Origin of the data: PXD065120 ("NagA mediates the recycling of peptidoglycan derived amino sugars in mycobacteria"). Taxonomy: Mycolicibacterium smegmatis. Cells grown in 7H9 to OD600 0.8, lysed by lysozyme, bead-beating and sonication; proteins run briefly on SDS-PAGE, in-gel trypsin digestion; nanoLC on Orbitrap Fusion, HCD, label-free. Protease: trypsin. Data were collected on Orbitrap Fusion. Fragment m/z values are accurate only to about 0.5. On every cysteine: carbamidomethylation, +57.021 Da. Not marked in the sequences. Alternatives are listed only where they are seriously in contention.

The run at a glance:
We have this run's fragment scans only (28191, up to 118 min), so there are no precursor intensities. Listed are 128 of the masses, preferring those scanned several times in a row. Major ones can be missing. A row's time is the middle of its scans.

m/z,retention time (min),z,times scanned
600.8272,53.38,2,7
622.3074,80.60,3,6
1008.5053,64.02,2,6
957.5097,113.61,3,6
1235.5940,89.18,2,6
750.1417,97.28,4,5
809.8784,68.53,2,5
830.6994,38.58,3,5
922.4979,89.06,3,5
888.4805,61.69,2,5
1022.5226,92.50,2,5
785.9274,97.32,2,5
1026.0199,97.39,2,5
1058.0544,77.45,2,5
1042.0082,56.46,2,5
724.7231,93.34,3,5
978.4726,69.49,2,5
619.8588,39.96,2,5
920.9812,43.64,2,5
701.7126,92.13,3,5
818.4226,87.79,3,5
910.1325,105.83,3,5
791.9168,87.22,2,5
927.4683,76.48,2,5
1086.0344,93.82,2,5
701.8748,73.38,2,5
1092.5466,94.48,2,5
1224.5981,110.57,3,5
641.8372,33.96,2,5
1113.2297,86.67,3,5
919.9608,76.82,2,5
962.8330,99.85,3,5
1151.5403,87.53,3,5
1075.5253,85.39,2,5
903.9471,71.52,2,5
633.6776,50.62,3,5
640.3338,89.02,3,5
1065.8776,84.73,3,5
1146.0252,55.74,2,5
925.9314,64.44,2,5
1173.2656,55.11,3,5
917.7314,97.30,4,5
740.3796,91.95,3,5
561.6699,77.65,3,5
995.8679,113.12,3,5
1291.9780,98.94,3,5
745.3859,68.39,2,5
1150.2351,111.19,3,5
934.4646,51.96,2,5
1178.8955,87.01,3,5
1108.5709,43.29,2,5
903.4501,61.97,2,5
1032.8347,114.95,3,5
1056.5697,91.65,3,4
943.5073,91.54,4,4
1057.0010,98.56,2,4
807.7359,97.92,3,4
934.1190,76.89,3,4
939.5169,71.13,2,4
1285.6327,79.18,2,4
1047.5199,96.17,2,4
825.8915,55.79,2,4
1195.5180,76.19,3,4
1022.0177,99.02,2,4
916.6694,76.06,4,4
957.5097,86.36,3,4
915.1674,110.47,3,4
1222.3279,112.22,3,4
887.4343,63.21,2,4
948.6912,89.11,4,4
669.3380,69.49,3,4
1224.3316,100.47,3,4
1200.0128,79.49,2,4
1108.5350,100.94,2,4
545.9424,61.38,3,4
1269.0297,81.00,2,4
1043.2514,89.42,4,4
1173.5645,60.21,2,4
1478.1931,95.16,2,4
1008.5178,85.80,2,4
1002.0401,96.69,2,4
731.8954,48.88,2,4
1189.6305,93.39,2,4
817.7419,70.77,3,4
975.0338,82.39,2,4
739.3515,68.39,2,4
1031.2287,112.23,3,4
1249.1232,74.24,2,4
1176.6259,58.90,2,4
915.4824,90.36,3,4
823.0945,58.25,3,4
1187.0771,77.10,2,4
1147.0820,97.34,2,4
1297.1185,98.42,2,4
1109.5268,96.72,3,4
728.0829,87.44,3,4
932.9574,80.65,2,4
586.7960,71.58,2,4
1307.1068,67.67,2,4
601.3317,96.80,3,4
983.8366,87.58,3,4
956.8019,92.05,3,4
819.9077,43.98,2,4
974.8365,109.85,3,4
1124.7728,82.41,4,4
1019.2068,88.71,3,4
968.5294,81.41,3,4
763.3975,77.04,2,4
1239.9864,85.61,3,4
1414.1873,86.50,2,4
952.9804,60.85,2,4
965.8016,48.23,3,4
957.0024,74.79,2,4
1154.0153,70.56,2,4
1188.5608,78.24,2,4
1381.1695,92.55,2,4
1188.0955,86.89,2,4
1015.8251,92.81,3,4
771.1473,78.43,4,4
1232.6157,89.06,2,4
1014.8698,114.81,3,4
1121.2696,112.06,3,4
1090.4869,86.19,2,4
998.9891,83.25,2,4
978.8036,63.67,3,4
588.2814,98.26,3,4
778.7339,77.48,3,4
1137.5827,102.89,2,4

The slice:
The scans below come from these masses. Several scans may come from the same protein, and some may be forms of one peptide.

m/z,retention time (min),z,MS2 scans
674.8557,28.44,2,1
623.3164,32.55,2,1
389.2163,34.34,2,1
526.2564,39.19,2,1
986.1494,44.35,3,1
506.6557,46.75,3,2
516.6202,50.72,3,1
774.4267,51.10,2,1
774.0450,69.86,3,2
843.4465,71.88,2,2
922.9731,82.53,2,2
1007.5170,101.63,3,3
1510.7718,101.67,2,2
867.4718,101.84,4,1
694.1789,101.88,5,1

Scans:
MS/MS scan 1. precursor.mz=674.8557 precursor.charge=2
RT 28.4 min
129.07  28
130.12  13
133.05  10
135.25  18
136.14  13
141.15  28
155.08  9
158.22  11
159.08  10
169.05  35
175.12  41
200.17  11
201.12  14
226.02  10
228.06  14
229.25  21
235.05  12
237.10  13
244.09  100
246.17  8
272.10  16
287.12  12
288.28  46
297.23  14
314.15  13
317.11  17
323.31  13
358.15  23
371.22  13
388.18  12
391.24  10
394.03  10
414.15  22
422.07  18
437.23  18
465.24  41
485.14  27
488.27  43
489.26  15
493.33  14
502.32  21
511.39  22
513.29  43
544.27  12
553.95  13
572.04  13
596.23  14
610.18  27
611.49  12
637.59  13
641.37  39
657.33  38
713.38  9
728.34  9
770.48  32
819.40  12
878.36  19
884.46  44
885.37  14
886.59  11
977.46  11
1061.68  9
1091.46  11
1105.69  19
Explained peaks:
- y3+, 244.09
- y9+, 884.46
- y10++, 511.39
- b2+, 229.25
- b4+, 465.24
- b8+, 878.36
- b9+, 977.46
- b10+, 1105.69
- y2-H2O+, 129.07
- y3-H2O+, 226.02
- y7-NH3+, 713.38
- b5-H2O+, 544.27
- a2+, 201.12
- a4+, 437.23
- y9+ 13C, 885.37
Matches: {"VEVHPGVCVKPAG": "confident, 99%"}
From: Ribonuclease Z (rnz, A0R0Z8)

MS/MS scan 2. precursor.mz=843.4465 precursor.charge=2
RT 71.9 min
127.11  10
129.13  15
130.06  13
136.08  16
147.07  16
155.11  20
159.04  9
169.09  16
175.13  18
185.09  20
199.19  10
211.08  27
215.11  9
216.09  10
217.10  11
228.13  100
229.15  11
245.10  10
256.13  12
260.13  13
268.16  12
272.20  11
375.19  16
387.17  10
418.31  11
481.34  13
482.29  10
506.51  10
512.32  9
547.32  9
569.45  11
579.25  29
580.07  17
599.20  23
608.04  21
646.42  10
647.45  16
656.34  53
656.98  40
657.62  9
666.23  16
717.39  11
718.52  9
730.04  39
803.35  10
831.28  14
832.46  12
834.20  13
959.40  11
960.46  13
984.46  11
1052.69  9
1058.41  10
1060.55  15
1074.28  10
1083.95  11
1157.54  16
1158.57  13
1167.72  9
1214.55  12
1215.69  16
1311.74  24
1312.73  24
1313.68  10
Explained peaks:
- y1+, 147.07
- y2+, 260.13
- y4+, 418.31
- y5+, 547.32
- y6+, 646.42
- y7+, 717.39
- y10+, 959.40
- y11+, 1060.55
- y12+, 1157.54
- y13+, 1214.55
- y13++, 608.04
- y14+, 1311.74
- y14++, 656.34
- y15++, 730.04
- b2+, 228.13
- b3+, 375.19
- y1-H2O+, 129.13
- b2-NH3+, 211.08
- b5-NH3+, 512.32
- y12+ 13C, 1158.57
- y14+ 13C, 1312.73
Matches: {"VQFPGPTGANAVESALK": "confident, 99%"}
From: Diaminobutyrate--2-oxoglutarate transaminase (ectB, A0QZ52)

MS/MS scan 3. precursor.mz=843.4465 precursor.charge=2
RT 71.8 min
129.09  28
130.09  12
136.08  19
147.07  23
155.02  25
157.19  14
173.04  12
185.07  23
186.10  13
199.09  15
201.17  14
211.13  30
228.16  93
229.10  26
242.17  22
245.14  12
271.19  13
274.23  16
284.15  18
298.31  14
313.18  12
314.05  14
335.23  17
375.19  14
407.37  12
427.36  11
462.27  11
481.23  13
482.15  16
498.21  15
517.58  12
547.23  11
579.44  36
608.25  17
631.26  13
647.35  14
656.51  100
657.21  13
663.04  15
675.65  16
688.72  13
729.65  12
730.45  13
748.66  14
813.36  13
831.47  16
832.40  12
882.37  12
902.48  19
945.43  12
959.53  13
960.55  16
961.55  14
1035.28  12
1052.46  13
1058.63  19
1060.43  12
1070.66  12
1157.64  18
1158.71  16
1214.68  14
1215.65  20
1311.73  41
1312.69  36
Same precursor as scan 2 and at about the same time. The peaks in common include scan 2's b3+, y1+, y5+, y10+, y12+, y13+, y14+ and y14++.
Explained peaks:
- y1+, 147.07
- y5+, 547.23
- y8+, 831.47
- y9+, 902.48
- y10+, 959.53
- y12+, 1157.64
- y12++, 579.44
- y13+, 1214.68
- y14+, 1311.73
- y14++, 656.51
- b2+, 228.16
- b3+, 375.19
- y1-H2O+, 129.09
- y2-H2O+, 242.17
- y3-H2O+, 313.18
- b2-NH3+, 211.13
- y12+ 13C, 1158.71
- y14+ 13C, 1312.69
Matches: {"VQFPGPTGANAVESALK": "confident, 99%"}
From: Diaminobutyrate--2-oxoglutarate transaminase (ectB, A0QZ52)

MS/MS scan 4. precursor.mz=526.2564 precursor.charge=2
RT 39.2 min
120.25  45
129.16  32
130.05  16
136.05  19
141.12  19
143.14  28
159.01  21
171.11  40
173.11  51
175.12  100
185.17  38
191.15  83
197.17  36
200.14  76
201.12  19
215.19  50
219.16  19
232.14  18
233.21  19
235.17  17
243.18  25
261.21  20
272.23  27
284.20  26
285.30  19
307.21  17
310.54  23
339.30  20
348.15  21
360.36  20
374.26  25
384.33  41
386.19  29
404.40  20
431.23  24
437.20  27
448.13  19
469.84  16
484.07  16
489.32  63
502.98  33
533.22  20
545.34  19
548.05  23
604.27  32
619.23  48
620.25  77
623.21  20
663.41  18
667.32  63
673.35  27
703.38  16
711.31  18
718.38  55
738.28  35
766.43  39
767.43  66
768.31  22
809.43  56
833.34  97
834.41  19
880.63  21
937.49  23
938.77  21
Explained peaks:
- y1+, 175.12
- y3+, 437.20
- y5+, 667.32
- y6+, 738.28
- y7+, 809.43
- b2+, 243.18
- y2-H2O+, 272.23
- a2+, 215.19
- F immonium, 120.25
Matches: {"ELAATEFDR": "confident, 98%"}
From: Ribonuclease Z (rnz, A0R0Z8)

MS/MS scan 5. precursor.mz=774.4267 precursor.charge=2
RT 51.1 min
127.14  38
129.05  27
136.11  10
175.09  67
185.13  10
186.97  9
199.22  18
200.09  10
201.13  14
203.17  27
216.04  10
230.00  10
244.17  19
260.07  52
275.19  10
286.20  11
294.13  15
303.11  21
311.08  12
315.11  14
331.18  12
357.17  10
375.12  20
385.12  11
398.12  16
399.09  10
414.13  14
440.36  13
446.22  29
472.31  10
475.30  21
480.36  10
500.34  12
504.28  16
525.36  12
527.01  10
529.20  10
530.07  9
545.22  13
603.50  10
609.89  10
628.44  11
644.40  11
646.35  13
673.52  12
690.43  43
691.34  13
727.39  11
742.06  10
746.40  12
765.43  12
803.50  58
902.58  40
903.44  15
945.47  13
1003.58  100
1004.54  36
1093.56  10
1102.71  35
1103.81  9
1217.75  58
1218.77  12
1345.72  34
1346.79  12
Explained peaks:
- y2+, 275.19
- y4+, 475.30
- y5+, 603.50
- y6+, 690.43
- y7+, 803.50
- y8+, 902.58
- y9+, 1003.58
- y10+, 1102.71
- y11+, 1217.75
- y13+, 1345.72
- y13++, 673.52
- b2+, 203.17
- b3+, 260.07
- b4+, 331.18
- b5+, 446.22
- b6+, 545.22
- b7+, 646.35
- b10+, 945.47
- b2-H2O+, 185.13
- b8-H2O+, 727.39
- a2+, 175.09
- a4+, 303.11
- precursor-H2O++, 765.43
- y6+ 13C, 691.34
- y8+ 13C, 903.44
- y9+ 13C, 1004.54
- y10+ 13C, 1103.81
- y11+ 13C, 1218.77
- y13+ 13C, 1346.79
Matches: {"AMGADVTVLSQSLKK": "confident, 99%"}
From: NADP-dependent alcohol dehydrogenase C 1 (adhc1, P0CH36)

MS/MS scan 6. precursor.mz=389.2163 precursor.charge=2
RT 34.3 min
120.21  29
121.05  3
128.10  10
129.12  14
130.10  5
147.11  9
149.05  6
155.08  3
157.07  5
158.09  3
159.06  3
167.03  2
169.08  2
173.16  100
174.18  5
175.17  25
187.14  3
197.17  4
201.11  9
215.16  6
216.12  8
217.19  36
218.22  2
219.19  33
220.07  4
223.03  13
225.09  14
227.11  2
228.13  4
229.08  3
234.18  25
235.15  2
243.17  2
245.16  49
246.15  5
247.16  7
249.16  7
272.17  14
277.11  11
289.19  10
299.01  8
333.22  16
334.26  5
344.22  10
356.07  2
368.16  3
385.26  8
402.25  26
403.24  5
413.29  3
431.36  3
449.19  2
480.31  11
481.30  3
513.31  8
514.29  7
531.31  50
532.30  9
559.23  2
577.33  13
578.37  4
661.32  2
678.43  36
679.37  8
Explained peaks:
- y1+, 175.17
- y5+, 531.31
- y6+, 678.43
- b2+, 247.16
- y2-H2O+, 228.13
- y5-H2O+, 513.31
- y6-NH3+, 661.32
- a2+, 219.19
- F immonium, 120.21
- y6+ 13C, 679.37
Matches: {"VFVDAAR": "likely, 80%"}
From: Binding-protein-dependent transport systems inner membrane component (MSMEI_5963, I7GFG0), if the peptide is right

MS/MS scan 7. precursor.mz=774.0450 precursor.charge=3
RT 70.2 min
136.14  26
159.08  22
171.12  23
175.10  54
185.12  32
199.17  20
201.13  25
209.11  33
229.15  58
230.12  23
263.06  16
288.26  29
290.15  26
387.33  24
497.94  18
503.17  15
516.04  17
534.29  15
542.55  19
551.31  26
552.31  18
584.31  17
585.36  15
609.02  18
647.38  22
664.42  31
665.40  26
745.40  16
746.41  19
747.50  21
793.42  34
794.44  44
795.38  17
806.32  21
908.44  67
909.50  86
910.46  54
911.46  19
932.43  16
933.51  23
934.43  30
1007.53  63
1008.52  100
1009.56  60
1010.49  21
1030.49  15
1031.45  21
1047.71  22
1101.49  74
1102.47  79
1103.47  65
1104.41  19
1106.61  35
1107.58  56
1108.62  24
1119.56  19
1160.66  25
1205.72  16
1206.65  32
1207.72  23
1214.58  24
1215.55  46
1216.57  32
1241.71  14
Explained peaks:
- y1+, 175.10
- y2+, 288.26
- y3+, 387.33
- y5+, 664.42
- y6+, 793.42
- y7+, 908.44
- y8+, 1007.53
- y9+, 1106.61
- b11+, 1030.49
- b11++, 516.04
- b12+, 1101.49
- b12++, 551.31
- b13+, 1214.58
- y5-NH3+, 647.38
- Y immonium, 136.14
Matches: {"DGTPTHGGYSGAIVVDENYVLR": "confident, 99%"}
From: NADP-dependent alcohol dehydrogenase C 1 (adhc1, P0CH36)

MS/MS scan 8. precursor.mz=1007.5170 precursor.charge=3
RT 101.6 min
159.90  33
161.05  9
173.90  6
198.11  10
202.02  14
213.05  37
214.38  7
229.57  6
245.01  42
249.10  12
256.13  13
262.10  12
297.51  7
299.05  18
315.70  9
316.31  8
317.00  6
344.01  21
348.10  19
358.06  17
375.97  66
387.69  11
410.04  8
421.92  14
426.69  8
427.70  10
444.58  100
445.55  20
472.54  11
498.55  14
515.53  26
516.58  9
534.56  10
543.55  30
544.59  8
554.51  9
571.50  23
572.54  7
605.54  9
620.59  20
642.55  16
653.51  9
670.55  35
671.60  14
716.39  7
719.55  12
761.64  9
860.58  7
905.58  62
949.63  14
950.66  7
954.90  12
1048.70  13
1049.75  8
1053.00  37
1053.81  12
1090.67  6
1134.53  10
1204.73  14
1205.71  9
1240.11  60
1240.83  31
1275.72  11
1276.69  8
Explained peaks:
- y6+, 620.59
- y7+, 719.55
- y9+, 949.63
- y10+, 1048.70
- y12+, 1204.73
- y13+, 1275.72
- y19++, 954.90
- y21++, 1053.00
- y22++, 1134.53
- y24++, 1240.11
- b4+, 444.58
- b5+, 543.55
- a5+, 515.53
- b4+ 13C, 445.55
- b5+ 13C, 544.59
- y9+ 13C, 950.66
- y10+ 13C, 1049.75
- y12+ 13C, 1205.71
- y13+ 13C, 1276.69
Matches: {"AEWGVPNYPVVPGHEIAGVVTEVGSEVTK": "probable, 90%"}
From: NADP-dependent alcohol dehydrogenase C 1 (adhc1, P0CH36)

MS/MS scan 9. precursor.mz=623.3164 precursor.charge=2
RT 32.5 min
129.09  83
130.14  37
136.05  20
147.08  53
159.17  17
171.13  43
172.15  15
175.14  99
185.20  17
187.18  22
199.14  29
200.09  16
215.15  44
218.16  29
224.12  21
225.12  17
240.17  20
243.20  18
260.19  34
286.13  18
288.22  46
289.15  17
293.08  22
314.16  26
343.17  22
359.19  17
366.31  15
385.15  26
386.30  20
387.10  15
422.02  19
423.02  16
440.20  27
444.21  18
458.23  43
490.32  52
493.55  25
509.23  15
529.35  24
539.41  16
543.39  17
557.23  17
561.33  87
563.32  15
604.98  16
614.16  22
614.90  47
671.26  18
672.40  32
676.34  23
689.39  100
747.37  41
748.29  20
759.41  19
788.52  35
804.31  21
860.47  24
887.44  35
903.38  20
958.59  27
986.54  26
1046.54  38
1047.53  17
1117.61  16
Explained peaks:
- y1+, 175.14
- y2+, 288.22
- y4+, 458.23
- y5+, 529.35
- y6+, 689.39
- b5+, 444.21
- b6+, 557.23
- b8+, 788.52
- b10+, 958.59
- b3-H2O+, 240.17
- b6-H2O+, 539.41
- a4+, 359.19
- precursor-H2O++, 614.16
Matches: {"AADEGLCALGLR": "confident, 99%"}
From: Dienelactone hydrolase family protein (MSMEG_5236, A0R2U5)

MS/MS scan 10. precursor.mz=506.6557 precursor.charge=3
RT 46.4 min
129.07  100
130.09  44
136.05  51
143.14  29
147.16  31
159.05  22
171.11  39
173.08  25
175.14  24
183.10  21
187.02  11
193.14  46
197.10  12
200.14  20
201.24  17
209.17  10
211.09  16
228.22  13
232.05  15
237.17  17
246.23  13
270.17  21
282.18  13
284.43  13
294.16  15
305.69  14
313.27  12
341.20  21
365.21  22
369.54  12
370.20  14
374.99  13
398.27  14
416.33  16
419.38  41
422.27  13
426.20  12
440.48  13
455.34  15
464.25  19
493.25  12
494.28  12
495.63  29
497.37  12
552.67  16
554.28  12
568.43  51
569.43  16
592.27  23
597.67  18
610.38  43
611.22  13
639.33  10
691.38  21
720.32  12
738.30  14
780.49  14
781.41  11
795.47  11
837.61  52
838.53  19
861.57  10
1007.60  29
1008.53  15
Explained peaks:
- y1+, 147.16
- y2+, 246.23
- y4+, 416.33
- y6+, 610.38
- y6++, 305.69
- y8+, 780.49
- y9+, 837.61
- y9++, 419.38
- y11+, 1007.60
- b2+, 228.22
- b6+, 568.43
- b9+, 795.47
- y1-H2O+, 129.07
- b3-NH3+, 282.18
- b6+ 13C, 569.43
- y6+ 13C, 611.22
- y9+ 13C, 838.53
- y11+ 13C, 1008.53
Matches: {"KVAVIGLGGLGHVAVK": "confident, 99%"}
From: NADP-dependent alcohol dehydrogenase C 1 (adhc1, P0CH36)

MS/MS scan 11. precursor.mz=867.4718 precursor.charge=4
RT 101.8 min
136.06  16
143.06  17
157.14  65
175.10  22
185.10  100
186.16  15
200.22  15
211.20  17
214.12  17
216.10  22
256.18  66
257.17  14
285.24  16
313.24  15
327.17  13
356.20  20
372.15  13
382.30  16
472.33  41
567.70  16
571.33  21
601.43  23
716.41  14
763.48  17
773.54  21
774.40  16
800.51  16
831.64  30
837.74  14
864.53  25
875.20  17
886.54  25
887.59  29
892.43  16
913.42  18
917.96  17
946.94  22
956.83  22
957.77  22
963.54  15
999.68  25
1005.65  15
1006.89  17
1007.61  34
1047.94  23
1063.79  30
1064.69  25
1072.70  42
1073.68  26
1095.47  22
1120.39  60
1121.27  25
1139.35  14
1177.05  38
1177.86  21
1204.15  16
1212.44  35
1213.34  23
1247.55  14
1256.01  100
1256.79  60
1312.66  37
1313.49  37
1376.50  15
Explained peaks:
- y1+, 175.10
- y5+, 601.43
- y7+, 773.54
- y8+, 886.54
- y10+, 1072.70
- y15++, 831.64
- y19++, 1063.79
- y20++, 1120.39
- y21++, 1177.05
- y22++, 1212.44
- y23++, 1256.01
- y24++, 1312.66
- y24+++, 875.20
- y28+++, 999.68
- b2+, 185.10
- b3+, 256.18
- b4+, 327.17
- a5+, 356.20
- a2+ or y1-H2O+, 157.14
- y6+ or b9+, 716.41
- y25+++ or b28+++, 917.96
- y25++ or b28++, 1376.50
- y10+ 13C, 1073.68
Matches: {"LAAAGSSASQLSALLLTHLHSDHIADLGDVIITR": "confident, 99%"}
From: Ribonuclease Z (rnz, A0R0Z8)

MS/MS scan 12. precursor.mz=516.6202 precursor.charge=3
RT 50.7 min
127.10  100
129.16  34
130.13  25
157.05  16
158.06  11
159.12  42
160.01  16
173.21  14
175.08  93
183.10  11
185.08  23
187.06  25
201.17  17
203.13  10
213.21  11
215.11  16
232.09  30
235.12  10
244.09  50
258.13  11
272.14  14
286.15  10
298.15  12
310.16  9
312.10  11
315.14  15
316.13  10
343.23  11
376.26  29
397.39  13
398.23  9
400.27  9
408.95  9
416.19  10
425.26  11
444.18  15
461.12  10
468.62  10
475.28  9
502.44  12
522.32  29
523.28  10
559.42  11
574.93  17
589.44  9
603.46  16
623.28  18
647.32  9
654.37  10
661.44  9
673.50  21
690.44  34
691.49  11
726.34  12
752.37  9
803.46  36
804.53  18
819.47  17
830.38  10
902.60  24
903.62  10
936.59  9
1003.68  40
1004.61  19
The same neutral mass as scan 5, at another charge and at about the same time. Shared peaks include that scan's b2+, y4+, y5+, y6+, y7+, y8+ and y9+.
Explained peaks:
- y4+, 475.28
- y5+, 603.46
- y6+, 690.44
- y7+, 803.46
- y8+, 902.60
- y9+, 1003.68
- y9++, 502.44
- b2+, 203.13
- y1-H2O+, 129.16
- b2-H2O+, 185.08
- a2+, 175.08
- a3+, 232.09
- y13++ or y6-NH3+, 673.50
- y6+ 13C, 691.49
- y7+ 13C, 804.53
- y8+ 13C, 903.62
- y9+ 13C, 1004.61
Matches: {"AMGADVTVLSQSLKK": "confident, 99%"}
From: NADP-dependent alcohol dehydrogenase C 1 (adhc1, P0CH36)

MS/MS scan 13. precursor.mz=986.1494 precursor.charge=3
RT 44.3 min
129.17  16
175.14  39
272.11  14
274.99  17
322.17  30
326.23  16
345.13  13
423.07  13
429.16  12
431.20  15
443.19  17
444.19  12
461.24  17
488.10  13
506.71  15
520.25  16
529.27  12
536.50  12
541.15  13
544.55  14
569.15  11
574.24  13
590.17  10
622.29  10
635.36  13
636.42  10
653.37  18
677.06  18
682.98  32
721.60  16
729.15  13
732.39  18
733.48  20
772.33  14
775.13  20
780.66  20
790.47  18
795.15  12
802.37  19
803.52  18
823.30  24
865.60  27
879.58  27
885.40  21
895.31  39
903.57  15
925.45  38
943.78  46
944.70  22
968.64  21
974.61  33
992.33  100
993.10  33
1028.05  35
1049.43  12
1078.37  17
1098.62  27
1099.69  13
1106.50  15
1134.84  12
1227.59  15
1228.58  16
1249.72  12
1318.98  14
Explained peaks:
- y1+, 175.14
- y9+, 1098.62
- y10+, 1227.59
- y12++, 732.39
- y15++, 895.31
- y16++, 943.78
- y17++, 992.33
- y19++, 1078.37
- y20++, 1134.84
- y22++, 1249.72
- b3+, 322.17
- b5+, 574.24
- b6++, 345.13
- b7+, 802.37
- b8+, 903.57
- b9+, 974.61
- b10++, 536.50
- b13++, 682.98
- b16++, 865.60
- y2-H2O+, 272.11
- b8-H2O+, 885.40
- y9+ 13C, 1099.69
Matches: {"IAHHDDLTAPPPVEVHEHTEGVVWDR": "confident, 99%"}
From: Ribonuclease Z (rnz, A0R0Z8)

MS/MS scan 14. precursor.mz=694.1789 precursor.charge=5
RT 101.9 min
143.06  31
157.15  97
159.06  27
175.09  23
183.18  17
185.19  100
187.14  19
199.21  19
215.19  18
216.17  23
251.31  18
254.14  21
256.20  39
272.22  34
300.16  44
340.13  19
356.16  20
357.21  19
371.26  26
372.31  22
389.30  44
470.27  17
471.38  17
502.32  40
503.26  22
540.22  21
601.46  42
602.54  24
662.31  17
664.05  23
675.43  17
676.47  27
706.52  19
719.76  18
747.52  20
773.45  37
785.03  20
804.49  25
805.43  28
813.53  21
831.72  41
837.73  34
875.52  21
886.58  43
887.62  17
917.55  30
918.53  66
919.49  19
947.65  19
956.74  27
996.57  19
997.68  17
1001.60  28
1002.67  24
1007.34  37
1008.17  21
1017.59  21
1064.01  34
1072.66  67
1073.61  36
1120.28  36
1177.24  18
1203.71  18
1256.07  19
The same neutral mass as scan 11, at another charge and at about the same time. The peaks in common include that scan's y1+, y5+, y7+, y8+, y10+, y20++, y23++ and y24+++.
Explained peaks:
- y1+, 175.09
- y3+, 389.30
- y4+, 502.32
- y5+, 601.46
- y7+, 773.45
- y8+, 886.58
- y9+, 1001.60
- y10+, 1072.66
- y17++, 956.74
- y18++, 1007.34
- y20++, 1120.28
- y21+++, 785.03
- y23++, 1256.07
- y23+++, 837.73
- y24+++, 875.52
- b2+, 185.19
- b3+, 256.20
- y3-H2O+, 371.26
- y17-H2O++, 947.65
- b7-H2O+, 540.22
- a2+ or y1-H2O+, 157.15
- y15++ or y23-H2O+++, 831.72
- y19++ or b22-H2O++, 1064.01
- y8+ 13C, 887.62
- y10+ 13C, 1073.61
Matches: {"LAAAGSSASQLSALLLTHLHSDHIADLGDVIITR": "confident, 99%"}
From: Ribonuclease Z (rnz, A0R0Z8)

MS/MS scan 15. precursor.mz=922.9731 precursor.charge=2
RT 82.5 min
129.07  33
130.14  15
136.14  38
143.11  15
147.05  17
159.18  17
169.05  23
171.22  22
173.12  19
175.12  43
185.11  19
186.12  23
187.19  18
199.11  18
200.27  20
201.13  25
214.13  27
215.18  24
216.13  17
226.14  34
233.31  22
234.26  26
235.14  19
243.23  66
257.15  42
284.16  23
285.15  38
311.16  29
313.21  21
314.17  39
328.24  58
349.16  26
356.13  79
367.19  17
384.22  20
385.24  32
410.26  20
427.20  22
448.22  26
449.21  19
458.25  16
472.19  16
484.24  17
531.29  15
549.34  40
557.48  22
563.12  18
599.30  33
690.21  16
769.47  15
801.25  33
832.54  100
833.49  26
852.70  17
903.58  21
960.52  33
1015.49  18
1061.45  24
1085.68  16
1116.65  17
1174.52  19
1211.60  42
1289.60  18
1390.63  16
Explained peaks:
- y1+, 147.05
- y2+, 234.26
- y3+, 349.16
- y4+, 448.22
- y5+, 549.34
- y7+, 832.54
- y8+, 903.58
- y9+, 960.52
- y10+, 1061.45
- y11+, 1174.52
- y12+, 1289.60
- y13+, 1390.63
- b2+, 143.11
- b3+, 200.27
- b4+, 257.15
- b5+, 356.13
- y1-H2O+, 129.07
- a5+, 328.24
- a6+, 427.20
- y5-H2O+ or y10++, 531.29
- W immonium, 159.18
- y7+ 13C, 833.49
Matches: {"AAGGVVTDLTGAPWTVDSK": "confident, 99%"}
From: Inositol-1-monophosphatase ImpA (impA, A0QX86)

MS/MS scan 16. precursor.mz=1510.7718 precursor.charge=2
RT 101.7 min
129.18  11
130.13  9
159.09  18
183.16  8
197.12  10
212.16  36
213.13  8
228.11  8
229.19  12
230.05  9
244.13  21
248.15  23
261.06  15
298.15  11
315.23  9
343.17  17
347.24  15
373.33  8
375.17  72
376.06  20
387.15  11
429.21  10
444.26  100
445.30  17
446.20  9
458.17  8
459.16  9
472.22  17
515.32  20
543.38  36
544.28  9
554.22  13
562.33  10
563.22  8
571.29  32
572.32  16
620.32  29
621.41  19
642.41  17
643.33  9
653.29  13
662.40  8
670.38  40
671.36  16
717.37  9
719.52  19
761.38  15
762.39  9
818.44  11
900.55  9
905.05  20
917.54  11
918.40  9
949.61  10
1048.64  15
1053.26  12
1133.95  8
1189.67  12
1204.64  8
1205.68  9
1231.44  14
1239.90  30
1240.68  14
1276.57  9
The same neutral mass as scan 8, at another charge and at about the same time. The peaks in common include scan 8's b4+, b5+, y6+, y7+, y9+, y10+, y12+ and y24++.
Explained peaks:
- y2+, 248.15
- y3+, 347.24
- y6+, 620.32
- y7+, 719.52
- y9+, 949.61
- y10+, 1048.64
- y12+, 1204.64
- y18++, 905.05
- y24++, 1239.90
- b3+, 387.15
- b4+, 444.26
- b5+, 543.38
- b8+, 917.54
- y1-H2O+, 129.18
- y4-H2O+, 458.17
- b2-H2O+, 183.16
- a5+, 515.32
- W immonium, 159.09
- b4+ 13C, 445.30
- b5+ 13C, 544.28
Matches: {"AEWGVPNYPVVPGHEIAGVVTEVGSEVTK": "confident, 99%"}
From: NADP-dependent alcohol dehydrogenase C 1 (adhc1, P0CH36)

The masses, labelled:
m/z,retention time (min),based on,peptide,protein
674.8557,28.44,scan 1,VEVHPGVCVKPAG,rnz
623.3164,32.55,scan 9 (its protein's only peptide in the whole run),AADEGLCALGLR,Dienelactone hydrolase family protein (A0R2U5) (rests on one peptide)
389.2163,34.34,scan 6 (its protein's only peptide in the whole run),VFVDAAR (uncertain),"Binding-protein-dependent transport systems inner membrane component (I7GFG0), if the peptide is right (rests on one peptide)"
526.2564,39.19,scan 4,ELAATEFDR,rnz
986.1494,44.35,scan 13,IAHHDDLTAPPPVEVHEHTEGVVWDR,rnz
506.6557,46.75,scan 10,KVAVIGLGGLGHVAVK,adhc1
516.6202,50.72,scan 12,AMGADVTVLSQSLKK,adhc1
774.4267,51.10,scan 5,AMGADVTVLSQSLKK,adhc1
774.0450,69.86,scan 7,DGTPTHGGYSGAIVVDENYVLR,adhc1
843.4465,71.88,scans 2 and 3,VQFPGPTGANAVESALK,ectB
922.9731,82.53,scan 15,AAGGVVTDLTGAPWTVDSK,impA
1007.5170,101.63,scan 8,AEWGVPNYPVVPGHEIAGVVTEVGSEVTK,adhc1
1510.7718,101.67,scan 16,AEWGVPNYPVVPGHEIAGVVTEVGSEVTK,adhc1
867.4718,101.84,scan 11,LAAAGSSASQLSALLLTHLHSDHIADLGDVIITR,rnz
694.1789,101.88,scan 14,LAAAGSSASQLSALLLTHLHSDHIADLGDVIITR,rnz

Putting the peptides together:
- Scans 1, 4, 11, 13 and 14: 4 peptides of Ribonuclease Z (rnz, A0R0Z8). These scans cover residues 44-77, 116-141, 255-263 and 274-286 of its 286 residues.
- Scans 5, 7, 8, 10, 12 and 16: 4 peptides of NADP-dependent alcohol dehydrogenase C 1 (adhc1, P0CH36). These scans cover residues 50-78, 123-144, 178-193 and 197-211 of its 349 residues.